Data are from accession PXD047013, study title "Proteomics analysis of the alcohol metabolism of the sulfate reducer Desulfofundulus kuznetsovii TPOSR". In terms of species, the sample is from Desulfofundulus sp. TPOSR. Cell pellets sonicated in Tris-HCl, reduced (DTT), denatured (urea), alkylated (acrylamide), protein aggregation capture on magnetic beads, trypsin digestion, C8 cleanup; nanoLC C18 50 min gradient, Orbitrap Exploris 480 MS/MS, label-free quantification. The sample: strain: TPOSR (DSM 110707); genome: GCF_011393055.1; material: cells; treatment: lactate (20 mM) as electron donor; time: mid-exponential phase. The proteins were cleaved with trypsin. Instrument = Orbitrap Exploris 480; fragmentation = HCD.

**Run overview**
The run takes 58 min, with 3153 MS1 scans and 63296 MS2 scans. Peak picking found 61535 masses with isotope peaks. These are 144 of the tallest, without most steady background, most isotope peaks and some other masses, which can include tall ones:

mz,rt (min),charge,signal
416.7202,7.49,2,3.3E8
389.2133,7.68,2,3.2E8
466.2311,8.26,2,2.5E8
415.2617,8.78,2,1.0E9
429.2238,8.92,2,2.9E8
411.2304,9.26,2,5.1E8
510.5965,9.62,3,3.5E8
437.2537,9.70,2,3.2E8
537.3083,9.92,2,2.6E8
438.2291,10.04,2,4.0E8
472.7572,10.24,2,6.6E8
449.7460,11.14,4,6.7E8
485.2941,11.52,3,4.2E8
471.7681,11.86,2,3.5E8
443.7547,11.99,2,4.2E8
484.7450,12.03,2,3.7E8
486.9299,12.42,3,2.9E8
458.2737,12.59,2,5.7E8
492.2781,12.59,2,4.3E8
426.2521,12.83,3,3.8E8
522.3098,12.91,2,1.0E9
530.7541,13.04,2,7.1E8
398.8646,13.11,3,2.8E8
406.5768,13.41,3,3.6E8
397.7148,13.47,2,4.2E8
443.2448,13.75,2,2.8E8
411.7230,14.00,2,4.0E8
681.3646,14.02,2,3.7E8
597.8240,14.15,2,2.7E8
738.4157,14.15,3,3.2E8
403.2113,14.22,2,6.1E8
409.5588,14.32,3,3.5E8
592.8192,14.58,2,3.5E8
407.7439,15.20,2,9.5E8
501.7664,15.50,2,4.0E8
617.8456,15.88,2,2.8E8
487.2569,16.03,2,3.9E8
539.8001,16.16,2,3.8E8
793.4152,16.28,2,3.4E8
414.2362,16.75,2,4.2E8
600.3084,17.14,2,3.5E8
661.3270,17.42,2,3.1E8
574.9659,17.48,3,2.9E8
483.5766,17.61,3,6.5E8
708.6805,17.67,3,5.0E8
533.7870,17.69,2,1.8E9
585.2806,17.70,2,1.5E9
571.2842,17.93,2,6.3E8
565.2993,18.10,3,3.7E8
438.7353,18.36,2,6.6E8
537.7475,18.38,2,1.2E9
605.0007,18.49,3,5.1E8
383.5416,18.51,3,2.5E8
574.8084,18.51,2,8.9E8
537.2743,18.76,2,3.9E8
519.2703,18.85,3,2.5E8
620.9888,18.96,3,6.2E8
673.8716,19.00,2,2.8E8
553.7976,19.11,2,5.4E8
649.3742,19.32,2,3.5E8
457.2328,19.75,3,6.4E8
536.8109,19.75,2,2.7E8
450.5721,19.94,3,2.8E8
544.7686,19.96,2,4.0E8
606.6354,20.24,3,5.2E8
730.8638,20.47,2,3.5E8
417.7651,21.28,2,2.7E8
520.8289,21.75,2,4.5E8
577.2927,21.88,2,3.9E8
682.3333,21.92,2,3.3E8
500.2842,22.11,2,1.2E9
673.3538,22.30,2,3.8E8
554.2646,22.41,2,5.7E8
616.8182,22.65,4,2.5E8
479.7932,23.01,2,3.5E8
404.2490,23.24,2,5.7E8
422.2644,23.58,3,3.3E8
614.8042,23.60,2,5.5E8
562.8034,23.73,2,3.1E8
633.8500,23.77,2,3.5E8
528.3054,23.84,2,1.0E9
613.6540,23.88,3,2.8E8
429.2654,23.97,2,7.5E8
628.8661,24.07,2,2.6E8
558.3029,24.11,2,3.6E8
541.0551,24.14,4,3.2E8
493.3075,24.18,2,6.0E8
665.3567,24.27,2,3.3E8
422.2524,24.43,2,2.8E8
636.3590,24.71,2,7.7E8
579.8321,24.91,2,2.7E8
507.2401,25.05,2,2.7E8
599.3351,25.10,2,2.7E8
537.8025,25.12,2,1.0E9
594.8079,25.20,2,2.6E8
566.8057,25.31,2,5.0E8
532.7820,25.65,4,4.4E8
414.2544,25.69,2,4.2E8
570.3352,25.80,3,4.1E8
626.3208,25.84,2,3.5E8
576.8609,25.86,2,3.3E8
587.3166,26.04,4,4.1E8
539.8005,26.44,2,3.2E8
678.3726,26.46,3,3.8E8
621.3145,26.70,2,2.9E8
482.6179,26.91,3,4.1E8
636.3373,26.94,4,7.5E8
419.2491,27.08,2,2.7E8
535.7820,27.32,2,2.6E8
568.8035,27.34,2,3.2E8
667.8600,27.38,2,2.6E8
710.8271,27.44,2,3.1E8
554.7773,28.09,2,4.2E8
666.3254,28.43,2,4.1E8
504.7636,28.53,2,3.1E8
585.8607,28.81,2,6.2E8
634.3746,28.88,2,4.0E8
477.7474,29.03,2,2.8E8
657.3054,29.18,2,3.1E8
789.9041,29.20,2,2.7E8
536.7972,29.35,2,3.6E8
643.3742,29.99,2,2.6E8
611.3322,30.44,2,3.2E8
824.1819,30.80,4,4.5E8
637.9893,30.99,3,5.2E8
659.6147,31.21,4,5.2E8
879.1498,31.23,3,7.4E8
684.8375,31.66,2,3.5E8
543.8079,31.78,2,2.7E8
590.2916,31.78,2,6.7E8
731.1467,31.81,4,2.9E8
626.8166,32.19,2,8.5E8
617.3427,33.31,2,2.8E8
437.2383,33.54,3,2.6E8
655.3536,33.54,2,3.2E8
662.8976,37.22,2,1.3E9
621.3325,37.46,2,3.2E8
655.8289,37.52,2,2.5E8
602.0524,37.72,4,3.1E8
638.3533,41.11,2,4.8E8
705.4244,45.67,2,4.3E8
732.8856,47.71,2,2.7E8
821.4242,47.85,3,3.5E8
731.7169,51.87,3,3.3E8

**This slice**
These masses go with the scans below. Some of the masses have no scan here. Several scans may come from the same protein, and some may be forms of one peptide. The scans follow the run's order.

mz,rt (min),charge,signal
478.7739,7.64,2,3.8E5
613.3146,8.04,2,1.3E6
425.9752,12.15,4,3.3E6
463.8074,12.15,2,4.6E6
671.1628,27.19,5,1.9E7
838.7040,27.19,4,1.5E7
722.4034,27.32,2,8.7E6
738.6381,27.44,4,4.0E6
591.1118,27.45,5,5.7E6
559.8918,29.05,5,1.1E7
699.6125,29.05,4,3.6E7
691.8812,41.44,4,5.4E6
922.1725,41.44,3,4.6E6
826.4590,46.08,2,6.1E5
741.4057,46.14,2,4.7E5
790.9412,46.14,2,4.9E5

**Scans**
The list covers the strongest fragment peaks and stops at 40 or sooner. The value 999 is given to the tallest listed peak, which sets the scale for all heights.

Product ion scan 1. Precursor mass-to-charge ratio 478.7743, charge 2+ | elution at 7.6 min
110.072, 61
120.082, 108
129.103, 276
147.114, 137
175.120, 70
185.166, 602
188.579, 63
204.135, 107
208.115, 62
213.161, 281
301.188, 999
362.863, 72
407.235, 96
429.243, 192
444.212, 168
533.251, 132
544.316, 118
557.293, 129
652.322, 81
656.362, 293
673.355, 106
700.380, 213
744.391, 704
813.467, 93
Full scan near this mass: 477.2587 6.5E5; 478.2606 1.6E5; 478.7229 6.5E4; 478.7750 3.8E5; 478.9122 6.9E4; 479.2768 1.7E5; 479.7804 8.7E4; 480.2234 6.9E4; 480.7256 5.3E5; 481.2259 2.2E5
Best hit: VLAEKDPGK (0.99)
Protein: Glyceraldehyde-3-phosphate dehydrogenase (SAMN02745219_00963, A0A1M6DLS5, Desulfofundulus thermosubterraneus)
Assigned peaks:
y_3	301.19
y_7	744.39
a_2	185.17
b_6	656.36
b_2	213.16
y_1-H2O	129.10
y_8²⁺	429.24
int. AEKD	444.21
y_1	147.11
y_5	544.32
y_2	204.14
y_6	673.36

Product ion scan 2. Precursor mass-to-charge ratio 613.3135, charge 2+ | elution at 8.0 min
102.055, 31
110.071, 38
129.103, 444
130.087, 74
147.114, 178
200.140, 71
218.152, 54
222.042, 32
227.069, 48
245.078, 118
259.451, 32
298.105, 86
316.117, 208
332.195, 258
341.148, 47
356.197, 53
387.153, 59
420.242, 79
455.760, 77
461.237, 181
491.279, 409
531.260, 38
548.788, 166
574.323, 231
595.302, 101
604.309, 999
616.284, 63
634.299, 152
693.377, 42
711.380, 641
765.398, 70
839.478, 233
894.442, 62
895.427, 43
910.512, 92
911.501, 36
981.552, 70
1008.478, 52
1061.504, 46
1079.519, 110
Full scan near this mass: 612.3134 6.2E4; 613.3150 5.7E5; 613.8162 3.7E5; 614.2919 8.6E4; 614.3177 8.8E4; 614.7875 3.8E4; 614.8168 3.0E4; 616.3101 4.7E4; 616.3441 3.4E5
Best hit: EDAAKHLEGGAK (0.99)
Protein: Glyceraldehyde-3-phosphate dehydrogenase (SAMN02745219_00963, A0A1M6DLS5, Desulfofundulus thermosubterraneus)
Assigned peaks:
precursor-H2O²⁺	604.31
y_7	711.38
y_1-H2O	129.10
y_10²⁺	491.28
y_4	332.20
y_8	839.48
y_6	574.32
b_3	316.12
y_5	461.24
y_1	147.11
y_11²⁺	548.79
b_6-H2O	634.30
b_2	245.08
b_11	1079.52
y_9	910.51
b_3-H2O	298.11
y_8²⁺	420.24
y_9²⁺	455.76
y_1-NH3	130.09
y_2-H2O	200.14
y_10	981.55
b_7	765.40
b_8	894.44
b_4	387.15
y_2	218.15
y_7²⁺	356.20
b_10	1008.48
b_2-H2O	227.07
b_11-H2O	1061.50
y_7-H2O	693.38
imm H	110.07
b_11-H2O²⁺	531.26
a_1	102.06

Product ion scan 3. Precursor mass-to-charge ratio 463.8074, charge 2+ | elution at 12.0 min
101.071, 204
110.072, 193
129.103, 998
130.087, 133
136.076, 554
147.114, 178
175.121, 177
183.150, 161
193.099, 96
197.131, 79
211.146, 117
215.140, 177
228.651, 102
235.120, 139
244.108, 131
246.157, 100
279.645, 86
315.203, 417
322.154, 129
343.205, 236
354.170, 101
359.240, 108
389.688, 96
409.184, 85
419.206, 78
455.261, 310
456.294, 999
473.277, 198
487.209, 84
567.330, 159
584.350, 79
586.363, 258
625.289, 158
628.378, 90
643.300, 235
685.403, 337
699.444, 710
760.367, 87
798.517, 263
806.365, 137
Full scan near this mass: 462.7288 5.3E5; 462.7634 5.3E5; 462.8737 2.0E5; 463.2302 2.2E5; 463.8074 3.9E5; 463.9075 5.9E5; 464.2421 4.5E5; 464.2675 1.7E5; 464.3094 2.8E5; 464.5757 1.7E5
Best hit: KVLISAPAK (0.99)
Protein: Glyceraldehyde-3-phosphate dehydrogenase (SAMN02745219_00963, A0A1M6DLS5, Desulfofundulus thermosubterraneus)
Assigned peaks:
y_1-H2O	129.10
y_7	699.44
y_3	315.20
y_5-H2O	455.26
y_8	798.52
y_6	586.36
y_5	473.28
y_1	147.11
y_1-NH3	130.09
b_2-NH3	211.15

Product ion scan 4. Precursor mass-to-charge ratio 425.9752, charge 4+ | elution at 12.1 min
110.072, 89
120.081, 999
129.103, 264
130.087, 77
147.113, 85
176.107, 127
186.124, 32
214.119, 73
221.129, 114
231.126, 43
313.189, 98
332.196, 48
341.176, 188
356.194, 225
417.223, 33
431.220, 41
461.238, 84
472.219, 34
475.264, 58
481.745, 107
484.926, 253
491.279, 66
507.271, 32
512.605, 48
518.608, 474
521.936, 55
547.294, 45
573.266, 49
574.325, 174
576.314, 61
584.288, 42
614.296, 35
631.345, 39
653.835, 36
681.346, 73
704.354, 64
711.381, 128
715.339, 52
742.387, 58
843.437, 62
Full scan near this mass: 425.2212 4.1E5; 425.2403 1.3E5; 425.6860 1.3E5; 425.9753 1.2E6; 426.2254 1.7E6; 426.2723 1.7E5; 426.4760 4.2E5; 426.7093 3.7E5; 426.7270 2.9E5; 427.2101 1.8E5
Relative to scan 2, the neutral mass is about 475.26 Da heavier. Recurring here: that scan's y_1, y_4, y_5, y_6, y_7, y_7²⁺ and y_10²⁺.
Best hit: FTAREDAAKHLEGGAK (0.99)
Protein: Glyceraldehyde-3-phosphate dehydrogenase (SAMN02745219_00963, A0A1M6DLS5, Desulfofundulus thermosubterraneus)
Assigned peaks:
imm F	120.08
y_15³⁺	518.61
y_1-H2O	129.10
y_14³⁺	484.93
y_7²⁺	356.19
y_6	574.33
y_7	711.38
a_2	221.13
imm H	110.07
y_1	147.11
y_5	461.24
y_1-NH3	130.09
y_10²⁺	491.28
y_4	332.20
int. ARED	472.22

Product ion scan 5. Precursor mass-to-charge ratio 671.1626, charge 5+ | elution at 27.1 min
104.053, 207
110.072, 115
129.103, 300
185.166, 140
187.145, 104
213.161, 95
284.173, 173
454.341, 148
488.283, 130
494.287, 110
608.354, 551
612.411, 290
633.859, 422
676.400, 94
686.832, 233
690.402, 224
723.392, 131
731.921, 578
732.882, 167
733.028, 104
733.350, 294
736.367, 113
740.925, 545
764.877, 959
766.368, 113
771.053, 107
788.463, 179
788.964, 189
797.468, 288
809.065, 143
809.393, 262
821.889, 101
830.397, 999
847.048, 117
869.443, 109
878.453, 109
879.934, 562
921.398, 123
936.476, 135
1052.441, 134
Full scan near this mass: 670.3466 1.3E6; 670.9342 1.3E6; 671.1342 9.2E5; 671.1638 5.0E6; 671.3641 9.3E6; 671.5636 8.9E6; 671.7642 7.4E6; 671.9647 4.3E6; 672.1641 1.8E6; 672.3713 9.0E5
Best hit: KVLISAPAKNEDITIVMGVNEDKYDPAQHR (0.60)
Protein: Glyceraldehyde-3-phosphate dehydrogenase (SAMN02745219_00963, A0A1M6DLS5, Desulfofundulus thermosubterraneus), if the peptide is right
Assigned peaks:
b_14-H2O²⁺	731.92
b_14²⁺	740.93
b_12²⁺	633.86
b_6	612.41
b_15²⁺	797.47
b_13²⁺	690.40
imm M	104.05
b_15-H2O²⁺+i	788.96
b_15-H2O²⁺	788.46
b_4	454.34
imm H	110.07
b_14³⁺	494.29

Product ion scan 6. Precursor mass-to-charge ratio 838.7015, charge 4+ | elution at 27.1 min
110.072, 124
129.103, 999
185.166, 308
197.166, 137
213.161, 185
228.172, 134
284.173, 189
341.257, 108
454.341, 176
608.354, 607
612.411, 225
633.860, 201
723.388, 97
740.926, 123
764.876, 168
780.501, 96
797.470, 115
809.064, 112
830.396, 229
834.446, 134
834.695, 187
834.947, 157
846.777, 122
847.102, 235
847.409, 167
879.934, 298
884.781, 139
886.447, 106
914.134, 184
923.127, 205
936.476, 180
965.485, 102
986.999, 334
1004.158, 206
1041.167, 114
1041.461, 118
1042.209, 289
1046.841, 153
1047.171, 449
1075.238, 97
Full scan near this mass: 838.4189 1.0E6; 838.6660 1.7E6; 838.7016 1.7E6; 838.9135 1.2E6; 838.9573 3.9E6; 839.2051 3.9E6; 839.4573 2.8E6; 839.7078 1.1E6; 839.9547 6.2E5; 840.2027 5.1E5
Best hit: KVLISAPAKNEDITIVMGVNEDKYDPAQHR (0.90)
Protein: Glyceraldehyde-3-phosphate dehydrogenase (SAMN02745219_00963, A0A1M6DLS5, Desulfofundulus thermosubterraneus)
Assigned peaks:
y_17²⁺	987.00
y_28³⁺	1042.21
y_14²⁺	830.40
b_6	612.41
b_12²⁺	633.86
precursor-NH3⁴⁺+i	834.70
b_4	454.34
precursor-NH3⁴⁺+2i	834.95
precursor-NH3⁴⁺	834.45
b_2	228.17
imm H	110.07
b_14²⁺	740.93
b_15²⁺	797.47
b_3	341.26
y_29³⁺	1075.24
b_8	780.50

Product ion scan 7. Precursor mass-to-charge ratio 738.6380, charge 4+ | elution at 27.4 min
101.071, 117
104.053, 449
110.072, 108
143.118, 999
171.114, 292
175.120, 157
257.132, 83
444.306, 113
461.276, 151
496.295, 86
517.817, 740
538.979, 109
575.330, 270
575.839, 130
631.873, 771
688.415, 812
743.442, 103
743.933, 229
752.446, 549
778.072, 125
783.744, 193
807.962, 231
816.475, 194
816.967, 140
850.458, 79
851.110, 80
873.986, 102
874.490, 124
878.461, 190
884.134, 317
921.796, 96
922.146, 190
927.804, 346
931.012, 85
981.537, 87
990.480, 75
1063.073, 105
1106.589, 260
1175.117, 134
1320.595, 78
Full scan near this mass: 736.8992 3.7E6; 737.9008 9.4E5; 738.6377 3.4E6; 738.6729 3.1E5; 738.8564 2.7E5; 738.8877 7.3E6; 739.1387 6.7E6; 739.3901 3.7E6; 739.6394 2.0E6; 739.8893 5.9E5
Best hit: GLMTTVHSYTNDQQILDLPHKDLRR (0.99)
Protein: Glyceraldehyde-3-phosphate dehydrogenase (SAMN02745219_00963, A0A1M6DLS5, Desulfofundulus thermosubterraneus)
Assigned peaks:
a_2	143.12
y_11²⁺	688.42
y_10²⁺	631.87
y_8²⁺	517.82
y_12²⁺	752.45
imm M	104.05
y_23³⁺	927.80
y_22³⁺	884.13
b_2	171.11
y_9²⁺	575.33
y_18²⁺	1106.59
y_13-NH3²⁺	807.96
y_12-NH3²⁺	743.93
y_13²⁺	816.48
y_19³⁺	783.74
y_1	175.12
y_7²⁺	461.28
y_19²⁺	1175.12
y_14²⁺+i	874.49
imm Q	101.07
y_3	444.31
imm H	110.07
y_17²⁺	1063.07
y_12-H2O²⁺	743.44
y_14²⁺	873.99
y_16²⁺	981.54
y_15²⁺	931.01
y_21³⁺	850.46
b_12	1320.60
b_9	990.48

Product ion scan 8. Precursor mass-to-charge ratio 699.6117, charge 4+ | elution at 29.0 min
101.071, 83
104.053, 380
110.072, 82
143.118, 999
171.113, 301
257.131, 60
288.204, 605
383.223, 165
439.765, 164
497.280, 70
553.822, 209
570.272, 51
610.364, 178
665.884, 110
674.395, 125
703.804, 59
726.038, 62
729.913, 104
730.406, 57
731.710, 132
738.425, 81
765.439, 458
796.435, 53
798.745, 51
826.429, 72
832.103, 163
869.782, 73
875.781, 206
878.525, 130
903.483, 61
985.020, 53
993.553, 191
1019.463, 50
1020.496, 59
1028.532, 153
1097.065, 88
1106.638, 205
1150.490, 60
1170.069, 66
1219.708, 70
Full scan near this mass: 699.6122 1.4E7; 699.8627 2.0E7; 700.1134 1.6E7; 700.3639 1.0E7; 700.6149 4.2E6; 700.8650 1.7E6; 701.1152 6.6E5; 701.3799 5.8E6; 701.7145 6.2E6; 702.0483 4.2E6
Against scan 7, this peptide measures about 156.11 Da lighter. The peaks in common include that scan's b_2. Moved by the same mass, divided by the ion's charge: scan 7's y_3 to 288.20 (y_2 here), y_7²⁺ to 383.22 (y_6²⁺ here), y_8²⁺ to 439.77 (y_7²⁺ here), y_9²⁺ to 497.28 (y_8²⁺ here), y_10²⁺ to 553.82 (y_9²⁺ here).
Best hit: GLMTTVHSYTNDQQILDLPHKDLR (0.99)
Protein: Glyceraldehyde-3-phosphate dehydrogenase (SAMN02745219_00963, A0A1M6DLS5, Desulfofundulus thermosubterraneus)
Assigned peaks:
a_2	143.12
y_2	288.20
y_6	765.44
imm M	104.05
b_2	171.11
y_9²⁺	553.82
y_22³⁺	875.78
y_9	1106.64
y_8	993.55
y_10²⁺	610.36
y_6²⁺	383.22
y_7²⁺	439.77
y_21³⁺	832.10
y_17²⁺	1028.53
y_18³⁺	731.71
y_7	878.53
y_11²⁺	674.40
y_11-NH3²⁺	665.88
y_12-NH3²⁺	729.91
y_18²⁺	1097.07
imm Q	101.07
imm H	110.07
y_12²⁺	738.43
y_8²⁺	497.28
y_15²⁺	903.48
y_16²⁺	985.02

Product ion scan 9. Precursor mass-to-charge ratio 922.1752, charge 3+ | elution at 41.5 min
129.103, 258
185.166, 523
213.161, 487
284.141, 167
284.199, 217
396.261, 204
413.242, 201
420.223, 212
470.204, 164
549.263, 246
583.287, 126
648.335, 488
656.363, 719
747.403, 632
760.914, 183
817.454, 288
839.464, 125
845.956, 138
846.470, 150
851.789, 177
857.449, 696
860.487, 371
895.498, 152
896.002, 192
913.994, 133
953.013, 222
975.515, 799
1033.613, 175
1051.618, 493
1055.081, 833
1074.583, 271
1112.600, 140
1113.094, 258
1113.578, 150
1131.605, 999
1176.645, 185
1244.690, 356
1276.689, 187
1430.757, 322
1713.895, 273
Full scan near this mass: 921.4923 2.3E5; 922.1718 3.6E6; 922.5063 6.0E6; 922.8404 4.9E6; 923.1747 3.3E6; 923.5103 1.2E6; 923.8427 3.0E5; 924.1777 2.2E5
Best hit: VLAEKDPGKLPWGELGVDIVVESTGR (0.99)
Protein: Glyceraldehyde-3-phosphate dehydrogenase (SAMN02745219_00963, A0A1M6DLS5, Desulfofundulus thermosubterraneus)
Assigned peaks:
y_11	1131.61
y_20²⁺	1055.08
y_9	975.52
b_6	656.36
y_16²⁺	857.45
y_7	747.40
a_2	185.17
b_10	1051.62
y_6	648.34
b_2	213.16
y_8	860.49
y_12	1244.69
y_14	1430.76
b_15²⁺	817.45
y_16	1713.90
y_10	1074.58
y_21²⁺+i	1113.09
y_5	549.26
b_18²⁺	953.01
b_3	284.20
y_4	420.22
int. PGKL	396.26
b_4	413.24
b_17²⁺+i	896.00
y_24²⁺	1276.69
y_22²⁺	1176.65
b_14²⁺	760.91
b_10-H2O	1033.61
int. PW	284.14
int. PWGE	470.20
b_17²⁺	895.50
y_21²⁺	1112.60
y_17²⁺	913.99
int. PWGEL	583.29

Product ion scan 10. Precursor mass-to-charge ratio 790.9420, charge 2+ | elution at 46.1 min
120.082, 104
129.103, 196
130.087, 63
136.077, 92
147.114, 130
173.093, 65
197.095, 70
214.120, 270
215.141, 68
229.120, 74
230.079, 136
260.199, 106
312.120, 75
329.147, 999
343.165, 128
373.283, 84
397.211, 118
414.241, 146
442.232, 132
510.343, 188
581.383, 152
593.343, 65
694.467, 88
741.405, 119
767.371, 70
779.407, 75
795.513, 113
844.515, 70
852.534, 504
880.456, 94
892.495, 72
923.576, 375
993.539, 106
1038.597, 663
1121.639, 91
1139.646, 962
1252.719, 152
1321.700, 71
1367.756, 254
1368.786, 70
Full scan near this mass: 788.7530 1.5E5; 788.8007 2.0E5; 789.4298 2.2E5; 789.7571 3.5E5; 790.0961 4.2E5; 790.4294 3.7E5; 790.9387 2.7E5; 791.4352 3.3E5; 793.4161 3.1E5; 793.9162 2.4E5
Best hit: VNDLTDAGTLAHLLK (0.99)
Protein: Glyceraldehyde-3-phosphate dehydrogenase (SAMN02745219_00963, A0A1M6DLS5, Desulfofundulus thermosubterraneus)
Assigned peaks:
b_3	329.15
y_11	1139.65
y_10	1038.60
y_8	852.53
y_9	923.58
b_2	214.12
y_13	1367.76
y_1-H2O	129.10
y_4	510.34
y_5	581.38
a_4	414.24
int. ND	230.08
b_4	442.23
y_1	147.11
int. NDL	343.17
y_14²⁺	741.41
y_7	795.51
y_2	260.20
y_11-H2O	1121.64
y_6	694.47
y_3	373.28
b_3-NH3	312.12
int. DL	229.12
b_2-NH3	197.10
int. LT	215.14
y_1-NH3	130.09

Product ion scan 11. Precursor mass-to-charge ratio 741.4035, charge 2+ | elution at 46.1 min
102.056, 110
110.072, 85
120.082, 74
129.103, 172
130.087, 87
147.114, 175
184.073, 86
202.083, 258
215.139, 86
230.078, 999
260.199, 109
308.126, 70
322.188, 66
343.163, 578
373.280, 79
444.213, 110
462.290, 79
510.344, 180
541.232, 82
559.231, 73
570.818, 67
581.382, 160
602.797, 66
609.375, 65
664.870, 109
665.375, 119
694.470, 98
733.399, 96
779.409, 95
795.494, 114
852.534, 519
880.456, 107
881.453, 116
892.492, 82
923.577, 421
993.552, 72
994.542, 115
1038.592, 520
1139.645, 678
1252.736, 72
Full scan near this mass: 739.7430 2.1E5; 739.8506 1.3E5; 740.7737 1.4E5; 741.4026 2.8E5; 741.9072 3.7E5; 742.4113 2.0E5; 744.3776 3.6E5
Relative to scan 10, the neutral mass is about 99.08 Da lighter. The two peak together, so the shorter may have broken off the longer in the ion source. Shared peaks include scan 10's y_3, y_4, y_5, y_6, y_8, y_9, y_10 and y_11. Moved by the same mass: scan 10's b_4 to 343.16 (b_3 here).
Best hit: NDLTDAGTLAHLLK (0.99)
Protein: Glyceraldehyde-3-phosphate dehydrogenase (SAMN02745219_00963, A0A1M6DLS5, Desulfofundulus thermosubterraneus)
Assigned peaks:
b_2	230.08
y_11	1139.65
b_3	343.16
y_10	1038.59
y_8	852.53
y_9	923.58
a_2	202.08
y_4	510.34
y_1	147.11
y_1-H2O	129.10
y_5	581.38
b_4	444.21
y_2	260.20
y_6	694.47
y_1-NH3	130.09
int. LT	215.14
imm H	110.07
b_5-H2O	541.23
y_3	373.28
y_9²⁺	462.29
b_5	559.23
y_12	1252.74
int. LAH	322.19
b_12-H2O²⁺	602.80

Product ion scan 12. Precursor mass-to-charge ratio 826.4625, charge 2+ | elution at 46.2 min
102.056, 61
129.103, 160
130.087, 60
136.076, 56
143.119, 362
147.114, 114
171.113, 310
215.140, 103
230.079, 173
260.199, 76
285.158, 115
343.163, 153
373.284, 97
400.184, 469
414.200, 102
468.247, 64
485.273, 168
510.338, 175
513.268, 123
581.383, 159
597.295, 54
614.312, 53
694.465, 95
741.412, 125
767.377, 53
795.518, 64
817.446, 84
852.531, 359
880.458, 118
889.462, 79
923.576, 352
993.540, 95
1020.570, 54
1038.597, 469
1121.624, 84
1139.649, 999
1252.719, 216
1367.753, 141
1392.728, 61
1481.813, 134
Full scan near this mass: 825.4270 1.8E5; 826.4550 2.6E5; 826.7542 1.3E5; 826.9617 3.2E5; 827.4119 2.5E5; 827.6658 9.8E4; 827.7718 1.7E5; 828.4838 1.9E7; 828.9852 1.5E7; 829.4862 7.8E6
Compared with scan 10, this peptide measures about 71.04 Da heavier. The peaks in common include scan 10's y_6, y_7, y_8, y_9, y_10, y_11, y_13 and y_14²⁺. Moved by the same mass: scan 10's b_2 to 285.16 (b_3 here), b_3 to 400.18 (b_4 here), b_4 to 513.27 (b_5 here).
Best hit: AVNDLTDAGTLAHLLK (0.99)
Protein: Glyceraldehyde-3-phosphate dehydrogenase (SAMN02745219_00963, A0A1M6DLS5, Desulfofundulus thermosubterraneus)
Assigned peaks:
y_11	1139.65
y_10	1038.60
b_4	400.18
a_2	143.12
y_8	852.53
y_9	923.58
b_2	171.11
y_12	1252.72
y_4	510.34
int. ND	230.08
a_5	485.27
y_1-H2O	129.10
y_5	581.38
int. NDL	343.16
y_13	1367.75
y_14	1481.81
y_14²⁺	741.41
b_5	513.27
b_3	285.16
y_1	147.11
int. LT	215.14
y_3	373.28
y_6	694.47
precursor-H2O²⁺	817.45
y_11-H2O	1121.62
y_2	260.20
y_7	795.52
b_14	1392.73
y_1-NH3	130.09
y_10-H2O	1020.57
b_6-NH3	597.30
b_6	614.31

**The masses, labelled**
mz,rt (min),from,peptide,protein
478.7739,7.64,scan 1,VLAEKDPGK,Glyceraldehyde-3-phosphate dehydrogenase (A0A1M6DLS5)
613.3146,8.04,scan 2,EDAAKHLEGGAK,Glyceraldehyde-3-phosphate dehydrogenase (A0A1M6DLS5)
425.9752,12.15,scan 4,FTAREDAAKHLEGGAK,Glyceraldehyde-3-phosphate dehydrogenase (A0A1M6DLS5)
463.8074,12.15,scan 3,KVLISAPAK,Glyceraldehyde-3-phosphate dehydrogenase (A0A1M6DLS5)
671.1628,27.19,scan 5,KVLISAPAKNEDITIVMGVNEDKYDPAQHR (uncertain),"Glyceraldehyde-3-phosphate dehydrogenase (A0A1M6DLS5), if the peptide is right"
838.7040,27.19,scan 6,KVLISAPAKNEDITIVMGVNEDKYDPAQHR,Glyceraldehyde-3-phosphate dehydrogenase (A0A1M6DLS5)
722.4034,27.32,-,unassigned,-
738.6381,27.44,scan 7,GLMTTVHSYTNDQQILDLPHKDLRR,Glyceraldehyde-3-phosphate dehydrogenase (A0A1M6DLS5)
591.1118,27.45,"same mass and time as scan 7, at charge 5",GLMTTVHSYTNDQQILDLPHKDLRR,Glyceraldehyde-3-phosphate dehydrogenase (A0A1M6DLS5)
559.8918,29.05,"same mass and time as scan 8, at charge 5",GLMTTVHSYTNDQQILDLPHKDLR,Glyceraldehyde-3-phosphate dehydrogenase (A0A1M6DLS5)
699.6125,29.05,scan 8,GLMTTVHSYTNDQQILDLPHKDLR,Glyceraldehyde-3-phosphate dehydrogenase (A0A1M6DLS5)
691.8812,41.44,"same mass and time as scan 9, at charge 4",VLAEKDPGKLPWGELGVDIVVESTGR,Glyceraldehyde-3-phosphate dehydrogenase (A0A1M6DLS5)
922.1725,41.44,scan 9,VLAEKDPGKLPWGELGVDIVVESTGR,Glyceraldehyde-3-phosphate dehydrogenase (A0A1M6DLS5)
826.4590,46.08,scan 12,AVNDLTDAGTLAHLLK,Glyceraldehyde-3-phosphate dehydrogenase (A0A1M6DLS5)
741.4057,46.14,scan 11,NDLTDAGTLAHLLK,Glyceraldehyde-3-phosphate dehydrogenase (A0A1M6DLS5)
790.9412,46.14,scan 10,VNDLTDAGTLAHLLK,Glyceraldehyde-3-phosphate dehydrogenase (A0A1M6DLS5)

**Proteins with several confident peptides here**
- Scans 1, 2, 3, 4, 6, 7, 8, 9, 10, 11 and 12: 11 peptides of Glyceraldehyde-3-phosphate dehydrogenase (SAMN02745219_00963, A0A1M6DLS5, Desulfofundulus thermosubterraneus). These scans cover residues 31-46, 74-145 and 173-197 of its 335 residues. Scan 5 may belong here too.